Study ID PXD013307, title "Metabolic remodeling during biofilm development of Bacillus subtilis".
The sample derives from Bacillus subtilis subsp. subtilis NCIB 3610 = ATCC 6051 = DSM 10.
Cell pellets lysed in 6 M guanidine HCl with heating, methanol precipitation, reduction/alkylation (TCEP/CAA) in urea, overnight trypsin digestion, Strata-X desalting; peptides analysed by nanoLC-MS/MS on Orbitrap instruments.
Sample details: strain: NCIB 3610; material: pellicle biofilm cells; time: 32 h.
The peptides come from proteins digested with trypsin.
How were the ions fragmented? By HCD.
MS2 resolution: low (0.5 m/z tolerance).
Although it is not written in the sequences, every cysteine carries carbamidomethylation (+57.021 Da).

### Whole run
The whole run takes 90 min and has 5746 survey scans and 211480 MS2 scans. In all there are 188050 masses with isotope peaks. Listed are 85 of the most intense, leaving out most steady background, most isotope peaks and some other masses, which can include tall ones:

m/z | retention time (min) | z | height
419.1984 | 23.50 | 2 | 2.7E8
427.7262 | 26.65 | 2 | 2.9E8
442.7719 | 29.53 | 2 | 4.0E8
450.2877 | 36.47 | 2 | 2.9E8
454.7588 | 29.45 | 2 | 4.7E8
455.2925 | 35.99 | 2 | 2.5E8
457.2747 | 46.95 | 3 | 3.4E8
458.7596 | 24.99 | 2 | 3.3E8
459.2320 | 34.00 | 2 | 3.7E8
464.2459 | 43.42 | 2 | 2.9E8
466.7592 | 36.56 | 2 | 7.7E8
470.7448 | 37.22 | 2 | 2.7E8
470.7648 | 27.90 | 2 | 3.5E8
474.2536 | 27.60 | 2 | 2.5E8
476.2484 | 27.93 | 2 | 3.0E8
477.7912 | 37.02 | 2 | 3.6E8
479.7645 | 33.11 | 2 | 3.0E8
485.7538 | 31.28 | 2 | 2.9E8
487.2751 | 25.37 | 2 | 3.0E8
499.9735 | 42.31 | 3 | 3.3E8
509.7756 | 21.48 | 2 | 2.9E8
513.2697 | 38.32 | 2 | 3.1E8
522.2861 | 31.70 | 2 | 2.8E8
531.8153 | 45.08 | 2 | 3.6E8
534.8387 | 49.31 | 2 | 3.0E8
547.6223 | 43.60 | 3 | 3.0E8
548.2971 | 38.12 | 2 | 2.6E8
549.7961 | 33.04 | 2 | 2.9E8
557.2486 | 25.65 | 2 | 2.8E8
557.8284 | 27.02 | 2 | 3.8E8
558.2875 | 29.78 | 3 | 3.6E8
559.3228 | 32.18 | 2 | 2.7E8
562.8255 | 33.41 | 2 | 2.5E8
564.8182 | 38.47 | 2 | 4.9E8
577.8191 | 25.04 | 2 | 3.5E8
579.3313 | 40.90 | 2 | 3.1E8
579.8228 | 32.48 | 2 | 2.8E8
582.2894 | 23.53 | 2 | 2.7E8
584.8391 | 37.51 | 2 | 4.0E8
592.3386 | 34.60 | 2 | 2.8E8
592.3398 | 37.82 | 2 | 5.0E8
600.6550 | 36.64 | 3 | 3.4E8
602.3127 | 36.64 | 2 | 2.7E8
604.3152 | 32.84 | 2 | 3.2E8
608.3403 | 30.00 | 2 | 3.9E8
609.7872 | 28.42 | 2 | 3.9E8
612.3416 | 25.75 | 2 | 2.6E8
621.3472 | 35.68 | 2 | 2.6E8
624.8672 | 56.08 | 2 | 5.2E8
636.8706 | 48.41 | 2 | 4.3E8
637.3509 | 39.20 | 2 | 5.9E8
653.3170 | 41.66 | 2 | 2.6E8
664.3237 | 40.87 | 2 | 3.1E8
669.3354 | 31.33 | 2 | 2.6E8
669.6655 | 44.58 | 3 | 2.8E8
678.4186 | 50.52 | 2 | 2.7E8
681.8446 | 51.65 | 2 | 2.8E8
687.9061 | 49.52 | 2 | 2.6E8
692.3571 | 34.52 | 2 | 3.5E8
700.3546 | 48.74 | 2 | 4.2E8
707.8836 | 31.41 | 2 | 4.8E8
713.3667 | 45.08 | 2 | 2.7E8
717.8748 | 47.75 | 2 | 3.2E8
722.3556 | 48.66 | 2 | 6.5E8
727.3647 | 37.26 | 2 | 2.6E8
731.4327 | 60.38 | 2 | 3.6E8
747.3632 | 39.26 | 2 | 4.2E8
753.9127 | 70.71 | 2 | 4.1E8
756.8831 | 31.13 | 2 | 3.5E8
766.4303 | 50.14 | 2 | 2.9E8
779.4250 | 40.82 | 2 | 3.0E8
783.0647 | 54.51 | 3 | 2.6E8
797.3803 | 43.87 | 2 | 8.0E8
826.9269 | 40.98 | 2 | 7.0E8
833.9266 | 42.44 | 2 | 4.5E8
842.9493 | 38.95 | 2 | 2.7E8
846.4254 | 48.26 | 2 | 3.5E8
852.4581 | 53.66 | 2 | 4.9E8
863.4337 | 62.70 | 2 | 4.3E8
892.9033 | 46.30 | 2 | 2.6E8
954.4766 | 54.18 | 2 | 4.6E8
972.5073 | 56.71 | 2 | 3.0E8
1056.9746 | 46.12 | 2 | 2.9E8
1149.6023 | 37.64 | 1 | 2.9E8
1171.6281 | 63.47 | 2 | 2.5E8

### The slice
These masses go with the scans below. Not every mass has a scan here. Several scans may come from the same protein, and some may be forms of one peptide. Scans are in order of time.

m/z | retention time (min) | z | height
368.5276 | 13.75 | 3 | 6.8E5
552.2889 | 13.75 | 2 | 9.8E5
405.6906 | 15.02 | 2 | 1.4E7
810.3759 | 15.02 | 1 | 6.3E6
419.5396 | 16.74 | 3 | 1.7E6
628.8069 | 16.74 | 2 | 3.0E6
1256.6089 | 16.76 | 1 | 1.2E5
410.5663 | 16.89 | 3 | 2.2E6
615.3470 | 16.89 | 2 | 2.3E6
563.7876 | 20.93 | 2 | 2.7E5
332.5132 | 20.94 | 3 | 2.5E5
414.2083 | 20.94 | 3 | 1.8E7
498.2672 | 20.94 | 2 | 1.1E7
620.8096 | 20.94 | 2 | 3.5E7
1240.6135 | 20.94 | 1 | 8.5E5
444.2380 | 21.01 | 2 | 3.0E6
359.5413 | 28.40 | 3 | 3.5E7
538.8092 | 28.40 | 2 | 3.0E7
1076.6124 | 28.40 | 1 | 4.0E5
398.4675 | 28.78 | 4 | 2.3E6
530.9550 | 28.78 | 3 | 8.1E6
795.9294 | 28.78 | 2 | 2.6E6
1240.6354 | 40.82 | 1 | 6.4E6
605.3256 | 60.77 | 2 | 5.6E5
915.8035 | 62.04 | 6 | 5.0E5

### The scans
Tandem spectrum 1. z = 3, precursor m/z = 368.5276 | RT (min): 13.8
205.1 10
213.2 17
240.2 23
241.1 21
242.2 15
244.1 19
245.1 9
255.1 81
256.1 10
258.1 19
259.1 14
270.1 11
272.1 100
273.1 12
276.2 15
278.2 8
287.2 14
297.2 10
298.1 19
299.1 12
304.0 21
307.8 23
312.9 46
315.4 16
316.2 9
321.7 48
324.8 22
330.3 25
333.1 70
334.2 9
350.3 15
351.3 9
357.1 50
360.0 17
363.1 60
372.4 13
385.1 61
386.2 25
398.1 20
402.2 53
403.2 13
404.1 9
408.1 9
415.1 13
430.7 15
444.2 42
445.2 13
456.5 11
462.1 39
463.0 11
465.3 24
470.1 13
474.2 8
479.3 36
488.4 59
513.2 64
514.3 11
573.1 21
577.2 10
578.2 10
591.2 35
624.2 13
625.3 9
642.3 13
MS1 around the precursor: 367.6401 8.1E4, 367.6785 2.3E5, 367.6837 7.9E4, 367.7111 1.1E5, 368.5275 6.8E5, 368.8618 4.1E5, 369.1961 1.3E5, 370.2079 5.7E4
Peaks accounted for: y(2) +EK = 276.2, y(3) +G = 333.1, y(4) +E = 462.1, y(5) +E = 591.2, b(2) +DR = 272.1, b(3) +L = 385.1, b(4) +K = 513.2, b(5) +E = 642.3, b(5) 2+ = 321.7, b(8) 2+ +EGE = 479.3, a(2) = 244.1, a(3) = 357.1, y(2)-H2O or b(6) 3+ = 258.1, y(4) isotope = 463.0, b(4) isotope = 514.3
Best candidate: DRLKEEGEK [0.99]
From: Aerobic glycerol-3-phosphate dehydrogenase (glpD, P18158)

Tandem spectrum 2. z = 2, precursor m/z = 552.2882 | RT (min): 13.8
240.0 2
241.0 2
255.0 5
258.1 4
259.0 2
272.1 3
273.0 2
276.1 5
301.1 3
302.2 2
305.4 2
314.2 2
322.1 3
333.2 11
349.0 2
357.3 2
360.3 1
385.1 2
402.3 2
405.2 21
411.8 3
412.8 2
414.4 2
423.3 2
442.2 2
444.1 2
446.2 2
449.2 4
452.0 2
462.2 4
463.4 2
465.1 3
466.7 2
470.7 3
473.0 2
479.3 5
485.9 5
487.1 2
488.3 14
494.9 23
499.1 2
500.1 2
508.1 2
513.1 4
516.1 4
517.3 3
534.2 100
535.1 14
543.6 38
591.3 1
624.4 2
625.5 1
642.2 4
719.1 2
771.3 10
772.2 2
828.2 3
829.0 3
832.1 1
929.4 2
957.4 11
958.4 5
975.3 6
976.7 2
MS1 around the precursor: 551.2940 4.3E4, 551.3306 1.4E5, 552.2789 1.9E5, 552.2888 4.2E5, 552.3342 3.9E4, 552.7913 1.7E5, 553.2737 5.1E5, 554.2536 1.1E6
The same neutral mass as scan 1, in a different charge state and at about the same time. The peaks in common include scan 1's b(2), b(4), b(5), y(2), y(3) and y(4).
Peaks accounted for: y(2) +EK = 276.1, y(3) +G = 333.2, y(4) +E = 462.2, y(8) 2+ = 494.9, b(2) +DR = 272.1, b(4) +LK = 513.1, b(5) +E = 642.2, b(6) +E = 771.3, b(7) +G = 828.2, b(8) +E = 957.4, y(2)-H2O = 258.1, y(4)-H2O = 444.1, b(2)-NH3 = 255.0, a(8) = 929.4, parent-H2O 2+ = 543.6, b(6) isotope = 772.2, b(8) isotope = 958.4
Best candidate: DRLKEEGEK [0.99]
From: Aerobic glycerol-3-phosphate dehydrogenase (glpD, P18158)

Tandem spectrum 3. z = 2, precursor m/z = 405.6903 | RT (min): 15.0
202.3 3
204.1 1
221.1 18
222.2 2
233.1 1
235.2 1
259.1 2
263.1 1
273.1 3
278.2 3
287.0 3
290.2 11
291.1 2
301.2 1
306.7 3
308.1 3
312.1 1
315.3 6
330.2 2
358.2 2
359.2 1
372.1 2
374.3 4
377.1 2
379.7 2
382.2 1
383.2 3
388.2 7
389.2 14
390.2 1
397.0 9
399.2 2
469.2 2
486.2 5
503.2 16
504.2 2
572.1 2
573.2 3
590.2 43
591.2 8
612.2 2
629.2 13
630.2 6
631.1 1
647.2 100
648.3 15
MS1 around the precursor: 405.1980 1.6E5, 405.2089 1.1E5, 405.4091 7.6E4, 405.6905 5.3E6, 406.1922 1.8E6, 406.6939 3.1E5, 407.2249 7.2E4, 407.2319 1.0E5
Peaks accounted for: y(2) +DR = 290.2, y(3) +V = 389.2, y(4) +N = 503.2, y(5) +S = 590.2, y(6) +G = 647.2, b(2) +YG = 221.1, b(3) +S = 308.1, y(2)-NH3 = 273.1, y(4)-NH3 = 486.2, y(5)-NH3 = 573.2, y(6)-H2O = 629.2, y(3) isotope = 390.2, y(5) isotope = 591.2, y(6) isotope = 648.3
Best candidate: YGSNVDR [0.99]
From: Aerobic glycerol-3-phosphate dehydrogenase (glpD, P18158)

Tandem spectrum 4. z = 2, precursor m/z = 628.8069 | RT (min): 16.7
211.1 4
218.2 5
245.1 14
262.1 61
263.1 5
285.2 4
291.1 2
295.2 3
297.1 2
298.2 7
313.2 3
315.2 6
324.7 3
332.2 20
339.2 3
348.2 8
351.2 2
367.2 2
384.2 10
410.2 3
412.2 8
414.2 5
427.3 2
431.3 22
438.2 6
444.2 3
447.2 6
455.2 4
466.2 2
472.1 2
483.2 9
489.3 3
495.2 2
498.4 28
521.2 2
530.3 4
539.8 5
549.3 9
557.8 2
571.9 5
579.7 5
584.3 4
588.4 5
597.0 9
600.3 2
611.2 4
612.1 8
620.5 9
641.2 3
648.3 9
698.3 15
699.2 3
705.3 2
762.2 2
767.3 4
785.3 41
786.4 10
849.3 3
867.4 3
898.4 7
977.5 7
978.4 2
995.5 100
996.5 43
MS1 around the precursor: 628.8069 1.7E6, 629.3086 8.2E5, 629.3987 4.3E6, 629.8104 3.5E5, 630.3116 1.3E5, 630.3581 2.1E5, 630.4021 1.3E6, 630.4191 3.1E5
Peaks accounted for: y(3) +GSK = 291.1, y(4) +G = 348.2, y(5) +V = 447.2, y(6) +H = 584.3, y(7) +G = 641.2, y(8) +G = 698.3, y(9) +S = 785.3, y(10) +I = 898.4, y(11) +P = 995.5, y(11) 2+ = 498.4, b(2) +NM[Oxidation] = 262.1, b(4) +PI = 472.1, y(9)-H2O = 767.3, y(9)-H2O 2+ = 384.2, y(11)-H2O = 977.5, b(2)-NH3 = 245.1, a(4) = 444.2, parent-NH3 2+ = 620.5, y(8) isotope = 699.2, y(9) isotope = 786.4, y(11) isotope = 996.5
Best candidate: NM[Oxidation]PISGGHVGGSK [0.99]
From: Aerobic glycerol-3-phosphate dehydrogenase (glpD, P18158)

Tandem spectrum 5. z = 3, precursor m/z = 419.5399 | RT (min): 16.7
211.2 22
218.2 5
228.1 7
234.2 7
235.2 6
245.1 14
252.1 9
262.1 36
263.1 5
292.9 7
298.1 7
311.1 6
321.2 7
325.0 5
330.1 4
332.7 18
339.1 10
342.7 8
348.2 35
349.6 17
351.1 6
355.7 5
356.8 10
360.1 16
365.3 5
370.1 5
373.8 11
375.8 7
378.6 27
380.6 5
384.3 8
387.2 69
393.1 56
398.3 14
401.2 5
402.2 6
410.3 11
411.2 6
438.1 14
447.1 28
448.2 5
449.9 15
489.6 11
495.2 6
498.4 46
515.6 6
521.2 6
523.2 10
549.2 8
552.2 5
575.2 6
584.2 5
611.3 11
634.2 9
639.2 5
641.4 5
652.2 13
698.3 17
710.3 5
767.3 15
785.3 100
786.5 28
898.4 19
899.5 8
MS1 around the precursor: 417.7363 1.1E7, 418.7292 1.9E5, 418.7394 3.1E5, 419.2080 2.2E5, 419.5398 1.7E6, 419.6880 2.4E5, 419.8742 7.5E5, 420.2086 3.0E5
The same neutral mass as scan 4, at another charge and at about the same time. Recurring here: scan 4's y(4), y(5), y(6), y(7), y(8), y(9), y(10) and y(11) 2+.
Peaks accounted for: y(4) = 348.2, y(5) +V = 447.1, y(6) +H = 584.2, y(6) 2+ = 292.9, y(7) +G = 641.4, y(7) 2+ = 321.2, y(8) +G = 698.3, y(8) 2+ = 349.6, y(9) +S = 785.3, y(9) 2+ = 393.1, y(10) +I = 898.4, y(10) 2+ = 449.9, y(11) 2+ +P = 498.4, y(11) 3+ = 332.7, b(2) +NM[Oxidation] = 262.1, y(4)-H2O = 330.1, y(5) isotope = 448.2, y(9) isotope = 786.5, y(10) isotope = 899.5
Best candidate: NM[Oxidation]PISGGHVGGSK [0.99]
From: Aerobic glycerol-3-phosphate dehydrogenase (glpD, P18158)

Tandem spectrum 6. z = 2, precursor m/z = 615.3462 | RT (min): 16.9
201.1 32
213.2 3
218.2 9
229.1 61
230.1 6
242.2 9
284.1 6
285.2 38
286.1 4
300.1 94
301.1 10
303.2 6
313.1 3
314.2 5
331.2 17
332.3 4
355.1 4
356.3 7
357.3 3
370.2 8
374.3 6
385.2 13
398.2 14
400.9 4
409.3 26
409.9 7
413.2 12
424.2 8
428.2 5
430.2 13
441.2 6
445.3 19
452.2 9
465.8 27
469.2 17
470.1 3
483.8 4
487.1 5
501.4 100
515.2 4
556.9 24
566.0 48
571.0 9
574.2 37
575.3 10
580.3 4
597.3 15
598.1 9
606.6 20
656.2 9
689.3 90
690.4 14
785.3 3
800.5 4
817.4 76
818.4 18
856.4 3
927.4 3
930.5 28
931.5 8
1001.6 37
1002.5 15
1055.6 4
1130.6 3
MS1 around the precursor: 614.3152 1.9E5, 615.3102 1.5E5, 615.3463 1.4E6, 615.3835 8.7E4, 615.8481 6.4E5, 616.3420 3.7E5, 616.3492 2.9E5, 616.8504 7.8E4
Peaks accounted for: y(2) +KR = 303.2, y(3) +A = 374.3, y(4) +A = 445.3, y(5) +E = 574.2, y(6) +D = 689.3, y(7) +K = 817.4, y(7) 2+ = 409.3, y(8) +L = 930.5, y(8) 2+ = 465.8, y(9) +A = 1001.6, y(9) 2+ = 501.4, y(10) +E = 1130.6, y(10) 2+ = 566.0, b(2) +VE = 229.1, b(3) +A = 300.1, b(4) +L = 413.2, b(6) +KD = 656.2, b(7) +E = 785.3, b(8) +A = 856.4, b(9) +A = 927.4, b(10) +K = 1055.6, y(2)-H2O = 285.2, y(3)-H2O = 356.3, y(4)-NH3 = 428.2, y(7)-NH3 = 800.5, y(10)-H2O 2+ = 556.9, a(2) = 201.1, a(4) = 385.2, parent-H2O 2+ = 606.6, y(5) isotope = 575.3, y(6) isotope = 690.4, y(7) isotope = 818.4, y(8) isotope = 931.5, y(9) isotope = 1002.5
Best candidate: VEALKDEAAKR [0.99]
From: Aerobic glycerol-3-phosphate dehydrogenase (glpD, P18158)

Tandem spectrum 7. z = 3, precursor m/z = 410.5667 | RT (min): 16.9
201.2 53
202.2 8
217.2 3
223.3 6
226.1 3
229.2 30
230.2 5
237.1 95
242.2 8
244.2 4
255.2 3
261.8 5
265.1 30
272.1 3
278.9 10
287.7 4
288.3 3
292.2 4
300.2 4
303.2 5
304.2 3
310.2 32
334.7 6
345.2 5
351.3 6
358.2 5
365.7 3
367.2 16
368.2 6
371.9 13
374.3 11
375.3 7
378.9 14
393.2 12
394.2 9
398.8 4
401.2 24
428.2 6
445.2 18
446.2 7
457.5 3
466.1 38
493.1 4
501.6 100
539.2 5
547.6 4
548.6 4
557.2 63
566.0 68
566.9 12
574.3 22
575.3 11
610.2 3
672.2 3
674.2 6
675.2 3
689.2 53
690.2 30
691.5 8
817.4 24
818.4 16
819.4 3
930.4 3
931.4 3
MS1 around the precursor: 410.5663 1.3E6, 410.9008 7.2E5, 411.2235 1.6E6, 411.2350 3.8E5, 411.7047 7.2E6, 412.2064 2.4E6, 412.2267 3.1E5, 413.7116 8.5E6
The same neutral mass as scan 6, at another charge and at about the same time. The peaks in common include scan 6's y(3), y(4), y(5), y(6), y(7), y(8) 2+, y(9) 2+ and y(10) 2+.
Peaks accounted for: y(2) +KR = 303.2, y(3) +A = 374.3, y(4) +A = 445.2, y(5) +E = 574.3, y(5) 2+ = 287.7, y(6) +D = 689.2, y(6) 2+ = 345.2, y(7) +K = 817.4, y(8) 2+ +L = 466.1, y(9) 2+ +A = 501.6, y(10) 2+ +E = 566.0, b(2) +VE = 229.2, b(3) +A = 300.2, b(7) 2+ = 393.2, a(2) = 201.2, a(3) = 272.1, y(4) isotope = 446.2, y(6) isotope = 690.2, y(7) isotope = 818.4
Best candidate: VEALKDEAAKR [0.99]
From: Aerobic glycerol-3-phosphate dehydrogenase (glpD, P18158)

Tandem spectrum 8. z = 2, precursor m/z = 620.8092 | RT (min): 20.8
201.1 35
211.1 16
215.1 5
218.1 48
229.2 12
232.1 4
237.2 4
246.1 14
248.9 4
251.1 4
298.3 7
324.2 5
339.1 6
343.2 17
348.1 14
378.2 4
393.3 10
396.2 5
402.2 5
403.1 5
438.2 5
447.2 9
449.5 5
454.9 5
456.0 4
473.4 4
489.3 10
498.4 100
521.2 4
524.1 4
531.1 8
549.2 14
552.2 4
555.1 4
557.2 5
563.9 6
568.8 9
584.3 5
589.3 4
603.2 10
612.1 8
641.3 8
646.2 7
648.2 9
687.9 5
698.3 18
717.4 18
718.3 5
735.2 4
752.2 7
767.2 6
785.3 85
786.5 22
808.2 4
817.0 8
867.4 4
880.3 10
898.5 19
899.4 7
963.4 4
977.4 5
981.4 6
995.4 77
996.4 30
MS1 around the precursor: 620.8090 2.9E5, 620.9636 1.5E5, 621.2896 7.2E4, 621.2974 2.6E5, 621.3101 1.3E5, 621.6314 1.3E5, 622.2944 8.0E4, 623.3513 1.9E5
Compared with scan 5, this peptide measures about 15.99 Da lighter. The peaks in common include scan 5's y(5), y(6), y(7), y(8), y(9), y(9) 2+, y(10) and y(11) 2+. Moved by the same mass: scan 5's b(2) to 246.1.
Peaks accounted for: y(4) = 348.1, y(5) +V = 447.2, y(6) +H = 584.3, y(7) +G = 641.3, y(8) +G = 698.3, y(9) +S = 785.3, y(9) 2+ = 393.3, y(10) +I = 898.5, y(11) +P = 995.4, y(11) 2+ = 498.4, y(12) 2+ +M = 563.9, b(2) +NM = 246.1, b(3) +P = 343.2, y(9)-H2O = 767.2, y(11)-H2O = 977.4, y(11)-H2O 2+ = 489.3, b(2)-NH3 = 229.2, b(4)-H2O = 438.2, a(2) = 218.1, y(9) isotope = 786.5, y(10) isotope = 899.4, y(11) isotope = 996.4
Best candidate: NMPISGGHVGGSK [0.99]
From: Aerobic glycerol-3-phosphate dehydrogenase (glpD, P18158)

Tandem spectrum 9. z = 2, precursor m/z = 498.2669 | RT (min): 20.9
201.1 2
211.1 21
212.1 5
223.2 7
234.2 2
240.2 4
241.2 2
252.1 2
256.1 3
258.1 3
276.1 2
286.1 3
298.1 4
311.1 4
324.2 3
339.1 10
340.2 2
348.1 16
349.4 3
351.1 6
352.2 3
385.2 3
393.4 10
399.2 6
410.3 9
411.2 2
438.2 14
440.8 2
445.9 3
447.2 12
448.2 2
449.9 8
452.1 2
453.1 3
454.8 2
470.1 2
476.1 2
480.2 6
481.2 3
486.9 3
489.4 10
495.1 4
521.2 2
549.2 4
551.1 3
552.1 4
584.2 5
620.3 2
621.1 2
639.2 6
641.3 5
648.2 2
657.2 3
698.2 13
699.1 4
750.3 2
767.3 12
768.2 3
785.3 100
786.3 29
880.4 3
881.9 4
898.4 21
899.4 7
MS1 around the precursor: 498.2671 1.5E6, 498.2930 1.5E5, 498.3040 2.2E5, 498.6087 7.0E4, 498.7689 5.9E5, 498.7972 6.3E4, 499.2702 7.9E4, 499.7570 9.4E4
Compared with scan 8, this peptide measures about 245.08 Da lighter. The two peak together, so the shorter may have broken off the longer in the ion source. Recurring here: that scan's y(4), y(5), y(7), y(8), y(9), y(9) 2+ and y(10).
Peaks accounted for: y(2) +SK = 234.2, y(4) +GG = 348.1, y(5) +V = 447.2, y(7) +GH = 641.3, y(8) +G = 698.2, y(9) +S = 785.3, y(9) 2+ = 393.4, y(10) +I = 898.4, b(2) +PI = 211.1, b(3) +S = 298.1, b(6) +GGH = 549.2, b(7) +V = 648.2, y(9)-H2O = 767.3, y(10)-H2O = 880.4, a(6) = 521.2, a(7) = 620.3, parent-H2O 2+ = 489.4, y(5) isotope = 448.2, y(8) isotope = 699.1, y(9) isotope = 786.3, y(10) isotope = 899.4
Best candidate: PISGGHVGGSK [0.99]
From: Aerobic glycerol-3-phosphate dehydrogenase (glpD, P18158)

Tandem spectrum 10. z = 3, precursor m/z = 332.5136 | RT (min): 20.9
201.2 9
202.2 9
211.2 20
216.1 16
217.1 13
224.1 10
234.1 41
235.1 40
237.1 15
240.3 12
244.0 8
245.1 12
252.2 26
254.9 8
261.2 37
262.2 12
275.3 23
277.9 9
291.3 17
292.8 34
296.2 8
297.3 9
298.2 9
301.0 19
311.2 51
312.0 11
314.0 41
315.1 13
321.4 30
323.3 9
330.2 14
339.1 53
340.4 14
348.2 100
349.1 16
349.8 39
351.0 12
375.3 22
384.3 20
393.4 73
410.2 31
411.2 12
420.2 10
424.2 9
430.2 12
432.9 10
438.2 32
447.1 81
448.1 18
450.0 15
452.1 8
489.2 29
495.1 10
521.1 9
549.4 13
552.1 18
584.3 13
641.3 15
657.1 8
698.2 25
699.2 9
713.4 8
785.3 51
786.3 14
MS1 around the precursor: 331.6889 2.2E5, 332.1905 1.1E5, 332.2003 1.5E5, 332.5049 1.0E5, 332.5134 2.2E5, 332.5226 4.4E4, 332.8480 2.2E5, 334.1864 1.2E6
The same neutral mass as scan 9, in a different charge state and at about the same time. The peaks in common include scan 9's b(3), y(2), y(4), y(5), y(7), y(8), y(9) and y(9) 2+.
Peaks accounted for: y(2) +SK = 234.1, y(3) +G = 291.3, y(4) +G = 348.2, y(5) +V = 447.1, y(5) 2+ = 224.1, y(6) +H = 584.3, y(6) 2+ = 292.8, y(7) +G = 641.3, y(7) 2+ = 321.4, y(8) +G = 698.2, y(8) 2+ = 349.8, y(9) +S = 785.3, y(9) 2+ = 393.4, b(2) +PI = 211.2, b(3) +S = 298.2, b(6) 2+ +GGH = 275.3, y(2)-H2O = 216.1, y(5) isotope = 448.1, y(8) isotope = 699.2, y(9) isotope = 786.3
Best candidate: PISGGHVGGSK [0.99]
From: Aerobic glycerol-3-phosphate dehydrogenase (glpD, P18158)

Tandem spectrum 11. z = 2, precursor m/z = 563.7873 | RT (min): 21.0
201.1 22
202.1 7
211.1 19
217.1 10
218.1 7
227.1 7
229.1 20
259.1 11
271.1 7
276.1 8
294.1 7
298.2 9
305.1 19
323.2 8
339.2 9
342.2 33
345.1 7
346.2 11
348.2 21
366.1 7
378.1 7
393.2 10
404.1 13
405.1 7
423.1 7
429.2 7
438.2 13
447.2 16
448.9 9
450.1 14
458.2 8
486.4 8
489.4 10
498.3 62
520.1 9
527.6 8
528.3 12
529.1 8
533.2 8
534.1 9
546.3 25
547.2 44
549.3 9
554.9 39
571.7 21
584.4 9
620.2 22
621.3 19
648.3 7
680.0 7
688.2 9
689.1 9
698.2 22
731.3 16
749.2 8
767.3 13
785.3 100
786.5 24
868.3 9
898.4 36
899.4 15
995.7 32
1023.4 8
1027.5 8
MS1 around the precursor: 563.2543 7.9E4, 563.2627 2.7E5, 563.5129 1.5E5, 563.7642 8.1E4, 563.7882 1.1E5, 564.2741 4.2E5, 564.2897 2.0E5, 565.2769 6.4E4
Compared with scan 8, this peptide measures about 114.04 Da lighter. The peaks in common include scan 8's y(5), y(6), y(8), y(9), y(9) 2+, y(10), y(11) and y(11) 2+. Shifted by that mass: scan 8's b(3) to 229.1 (b(2) here).
Peaks accounted for: y(4) = 348.2, y(5) +V = 447.2, y(6) +H = 584.4, y(8) +GG = 698.2, y(9) +S = 785.3, y(9) 2+ = 393.2, y(10) +I = 898.4, y(11) +P = 995.7, y(11) 2+ = 498.3, b(2) +MP = 229.1, b(3) +I = 342.2, b(5) +SG = 486.4, y(2)-NH3 = 217.1, b(2)-H2O = 211.1, a(2) = 201.1, a(5) = 458.2, parent-H2O 2+ = 554.9, y(9) isotope = 786.5, y(10) isotope = 899.4
Best candidate: MPISGGHVGGSK [0.99]
From: Aerobic glycerol-3-phosphate dehydrogenase (glpD, P18158)

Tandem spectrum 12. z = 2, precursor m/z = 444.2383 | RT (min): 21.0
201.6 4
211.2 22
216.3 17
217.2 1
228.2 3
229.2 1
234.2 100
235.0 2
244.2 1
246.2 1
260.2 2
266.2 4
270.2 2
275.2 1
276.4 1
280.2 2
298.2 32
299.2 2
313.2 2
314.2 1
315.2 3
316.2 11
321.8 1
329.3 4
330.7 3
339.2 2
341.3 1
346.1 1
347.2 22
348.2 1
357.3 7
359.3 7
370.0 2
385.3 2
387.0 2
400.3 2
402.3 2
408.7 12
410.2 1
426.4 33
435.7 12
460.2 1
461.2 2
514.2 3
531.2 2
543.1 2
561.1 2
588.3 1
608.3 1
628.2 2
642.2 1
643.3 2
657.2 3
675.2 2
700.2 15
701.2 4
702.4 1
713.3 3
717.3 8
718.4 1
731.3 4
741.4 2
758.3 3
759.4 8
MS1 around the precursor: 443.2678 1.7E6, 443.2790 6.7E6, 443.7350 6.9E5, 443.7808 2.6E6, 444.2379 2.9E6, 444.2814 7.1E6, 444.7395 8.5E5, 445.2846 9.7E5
Peaks accounted for: nothing assigned
Best candidate: not identified

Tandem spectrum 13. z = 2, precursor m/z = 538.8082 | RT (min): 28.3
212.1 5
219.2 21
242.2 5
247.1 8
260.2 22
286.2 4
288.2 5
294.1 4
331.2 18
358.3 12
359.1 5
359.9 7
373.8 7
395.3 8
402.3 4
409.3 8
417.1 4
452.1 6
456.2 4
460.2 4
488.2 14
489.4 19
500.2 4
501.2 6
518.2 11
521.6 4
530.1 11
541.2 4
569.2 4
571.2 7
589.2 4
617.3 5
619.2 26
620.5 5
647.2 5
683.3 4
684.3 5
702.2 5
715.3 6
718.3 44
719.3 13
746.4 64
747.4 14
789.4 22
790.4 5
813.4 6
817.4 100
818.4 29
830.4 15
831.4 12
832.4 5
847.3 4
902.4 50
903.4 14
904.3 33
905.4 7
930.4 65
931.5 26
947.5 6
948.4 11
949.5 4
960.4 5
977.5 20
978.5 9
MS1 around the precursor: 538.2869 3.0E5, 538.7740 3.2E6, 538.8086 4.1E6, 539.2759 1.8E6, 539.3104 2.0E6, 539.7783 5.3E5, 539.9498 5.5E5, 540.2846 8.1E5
Peaks accounted for: y(2) +LK = 260.2, y(3) +A = 331.2, y(4) +E = 460.2, y(6) +RV = 715.3, y(6) 2+ = 358.3, y(7) +D = 830.4, y(8) +F = 977.5, y(8) 2+ = 489.4, b(2) +VF = 247.1, b(4) +DR = 518.2, b(5) +V = 617.3, b(6) +E = 746.4, b(7) +A = 817.4, b(8) +L = 930.4, y(2)-H2O = 242.2, y(5)-H2O = 541.2, y(7)-NH3 = 813.4, y(8)-NH3 = 960.4, b(4)-H2O = 500.2, b(4)-NH3 = 501.2, a(2) = 219.2, a(7) = 789.4, a(8) = 902.4, parent-H2O 2+ = 530.1, b(6) isotope = 747.4, b(7) isotope = 818.4, b(8) isotope = 931.5, y(8) isotope = 978.5
Best candidate: VFDRVEALK [0.99]
From: Aerobic glycerol-3-phosphate dehydrogenase (glpD, P18158)

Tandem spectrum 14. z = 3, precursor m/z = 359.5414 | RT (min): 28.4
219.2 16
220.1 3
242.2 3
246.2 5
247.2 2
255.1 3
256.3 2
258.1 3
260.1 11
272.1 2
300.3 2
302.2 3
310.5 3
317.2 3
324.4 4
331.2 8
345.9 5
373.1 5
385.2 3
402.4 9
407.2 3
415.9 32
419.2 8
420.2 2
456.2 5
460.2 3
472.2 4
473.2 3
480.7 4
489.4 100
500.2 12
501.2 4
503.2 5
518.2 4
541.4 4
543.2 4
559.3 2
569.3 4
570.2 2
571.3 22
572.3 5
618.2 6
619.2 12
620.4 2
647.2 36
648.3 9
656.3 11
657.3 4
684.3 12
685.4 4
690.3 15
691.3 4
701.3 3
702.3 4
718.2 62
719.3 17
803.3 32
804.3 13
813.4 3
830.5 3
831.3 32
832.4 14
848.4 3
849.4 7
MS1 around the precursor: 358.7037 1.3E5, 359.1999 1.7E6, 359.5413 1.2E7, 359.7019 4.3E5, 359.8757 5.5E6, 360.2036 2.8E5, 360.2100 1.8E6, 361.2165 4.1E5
The same neutral mass as scan 13, in a different charge state and at about the same time. Recurring here: that scan's b(4), y(2), y(3), y(4), y(7) and y(8) 2+.
Peaks accounted for: y(2) +LK = 260.1, y(3) +A = 331.2, y(4) +E = 460.2, y(5) +V = 559.3, y(7) +DR = 830.5, y(7) 2+ = 415.9, y(8) 2+ +F = 489.4, b(4) = 518.2, b(4)-H2O = 500.2, a(2) = 219.2, b(4)-H2O isotope = 501.2
Best candidate: VFDRVEALK [0.99]
From: Aerobic glycerol-3-phosphate dehydrogenase (glpD, P18158)

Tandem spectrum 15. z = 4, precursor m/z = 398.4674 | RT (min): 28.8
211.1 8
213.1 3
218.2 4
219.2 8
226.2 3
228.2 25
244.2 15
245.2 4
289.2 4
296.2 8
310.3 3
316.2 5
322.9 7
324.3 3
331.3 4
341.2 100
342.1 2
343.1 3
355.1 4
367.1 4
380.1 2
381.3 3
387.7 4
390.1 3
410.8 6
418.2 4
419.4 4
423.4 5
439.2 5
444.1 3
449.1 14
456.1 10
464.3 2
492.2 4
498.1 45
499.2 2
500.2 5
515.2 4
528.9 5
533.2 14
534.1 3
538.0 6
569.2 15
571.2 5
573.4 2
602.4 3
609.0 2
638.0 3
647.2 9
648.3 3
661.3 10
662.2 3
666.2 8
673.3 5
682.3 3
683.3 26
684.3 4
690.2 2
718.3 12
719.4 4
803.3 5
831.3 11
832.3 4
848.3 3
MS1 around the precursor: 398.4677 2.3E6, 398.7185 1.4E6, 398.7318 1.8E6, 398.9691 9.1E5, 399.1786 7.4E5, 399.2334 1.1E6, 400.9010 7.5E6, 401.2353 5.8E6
Peaks accounted for: y(2) +AK = 218.2, y(3) +A = 289.2, y(4) +E = 418.2, y(5) +D = 533.2, y(6) +K = 661.3, y(12) 3+ = 449.1, y(13) 3+ +F = 498.1, a(2) = 219.2, a(6) = 718.3, y(5) isotope = 534.1, y(6) isotope = 662.2
Best candidate: VFDRVEALKDEAAK [0.99]
From: Aerobic glycerol-3-phosphate dehydrogenase (glpD, P18158)

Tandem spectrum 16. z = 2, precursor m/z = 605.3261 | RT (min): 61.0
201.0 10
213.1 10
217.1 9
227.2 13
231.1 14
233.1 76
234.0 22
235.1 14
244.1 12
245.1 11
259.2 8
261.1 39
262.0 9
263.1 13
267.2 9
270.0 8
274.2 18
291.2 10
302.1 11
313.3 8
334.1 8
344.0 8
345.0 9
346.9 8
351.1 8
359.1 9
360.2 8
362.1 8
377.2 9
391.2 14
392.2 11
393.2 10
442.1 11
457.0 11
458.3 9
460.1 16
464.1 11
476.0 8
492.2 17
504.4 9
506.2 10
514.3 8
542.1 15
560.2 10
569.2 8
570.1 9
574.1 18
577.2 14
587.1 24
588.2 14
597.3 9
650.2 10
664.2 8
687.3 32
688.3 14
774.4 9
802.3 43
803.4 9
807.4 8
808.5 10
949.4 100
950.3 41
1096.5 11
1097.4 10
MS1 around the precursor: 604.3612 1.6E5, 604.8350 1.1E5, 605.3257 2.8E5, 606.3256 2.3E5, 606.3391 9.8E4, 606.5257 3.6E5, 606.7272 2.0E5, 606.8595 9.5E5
Peaks accounted for: y(2) +VR = 274.2, y(3) +W = 460.1, y(4) +N = 574.1, y(5) +I = 687.3, y(6) +D = 802.3, y(7) +F = 949.4, y(8) +F = 1096.5, b(2) +LF = 261.1, y(3)-H2O = 442.1, a(2) = 233.1, y(5) isotope = 688.3, y(6) isotope = 803.4, y(7) isotope = 950.3
Best candidate: LFFDINWVR [0.99]
From: Aerobic glycerol-3-phosphate dehydrogenase (glpD, P18158)

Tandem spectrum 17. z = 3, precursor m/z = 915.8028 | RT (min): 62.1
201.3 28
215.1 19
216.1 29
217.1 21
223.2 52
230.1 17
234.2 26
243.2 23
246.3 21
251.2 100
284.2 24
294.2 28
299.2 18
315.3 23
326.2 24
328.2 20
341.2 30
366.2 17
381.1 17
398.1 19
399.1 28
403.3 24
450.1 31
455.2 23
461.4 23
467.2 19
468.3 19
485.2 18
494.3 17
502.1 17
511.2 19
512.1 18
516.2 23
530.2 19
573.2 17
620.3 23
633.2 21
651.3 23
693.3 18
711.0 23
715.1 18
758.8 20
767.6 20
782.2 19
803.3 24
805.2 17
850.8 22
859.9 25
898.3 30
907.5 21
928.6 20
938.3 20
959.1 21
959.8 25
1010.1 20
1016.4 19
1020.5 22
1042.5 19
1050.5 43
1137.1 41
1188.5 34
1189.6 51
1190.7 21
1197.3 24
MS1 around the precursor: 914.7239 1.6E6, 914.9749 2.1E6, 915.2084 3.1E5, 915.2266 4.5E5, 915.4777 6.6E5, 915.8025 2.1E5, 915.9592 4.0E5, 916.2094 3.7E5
Peaks accounted for: nothing assigned
Best candidate: unknown

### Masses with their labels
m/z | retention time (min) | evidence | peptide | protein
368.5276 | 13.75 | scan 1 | DRLKEEGEK | glpD
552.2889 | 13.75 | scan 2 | DRLKEEGEK | glpD
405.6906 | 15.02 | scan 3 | YGSNVDR | glpD
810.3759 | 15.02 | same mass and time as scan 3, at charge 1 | YGSNVDR | glpD
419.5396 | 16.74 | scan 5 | NM[Oxidation]PISGGHVGGSK | glpD
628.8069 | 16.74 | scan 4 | NM[Oxidation]PISGGHVGGSK | glpD
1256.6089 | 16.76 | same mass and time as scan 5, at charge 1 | NM[Oxidation]PISGGHVGGSK | glpD
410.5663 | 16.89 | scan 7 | VEALKDEAAKR | glpD
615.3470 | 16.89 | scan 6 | VEALKDEAAKR | glpD
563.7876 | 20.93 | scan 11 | MPISGGHVGGSK | glpD
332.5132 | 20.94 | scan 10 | PISGGHVGGSK | glpD
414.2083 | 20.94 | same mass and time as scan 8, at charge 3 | NMPISGGHVGGSK | glpD
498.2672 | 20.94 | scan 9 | PISGGHVGGSK | glpD
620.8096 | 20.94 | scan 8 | NMPISGGHVGGSK | glpD
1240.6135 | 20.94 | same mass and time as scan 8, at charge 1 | NMPISGGHVGGSK | glpD
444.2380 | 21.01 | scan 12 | no label | -
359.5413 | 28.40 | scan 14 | VFDRVEALK | glpD
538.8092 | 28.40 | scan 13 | VFDRVEALK | glpD
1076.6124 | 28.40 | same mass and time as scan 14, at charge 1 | VFDRVEALK | glpD
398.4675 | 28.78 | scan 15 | VFDRVEALKDEAAK | glpD
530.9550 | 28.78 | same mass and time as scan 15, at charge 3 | VFDRVEALKDEAAK | glpD
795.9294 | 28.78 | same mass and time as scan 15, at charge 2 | VFDRVEALKDEAAK | glpD
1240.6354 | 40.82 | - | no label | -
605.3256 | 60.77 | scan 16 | LFFDINWVR | glpD
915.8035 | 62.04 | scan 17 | no label | -

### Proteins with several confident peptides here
- Scans 1, 2, 3, 4, 5, 6, 7, 8, 9, 10, 11, 13, 14, 15 and 16: 9 peptides of Aerobic glycerol-3-phosphate dehydrogenase (glpD, P18158). These scans cover residues 393-401, 410-422, 452-473 and 506-514 of its 555 residues.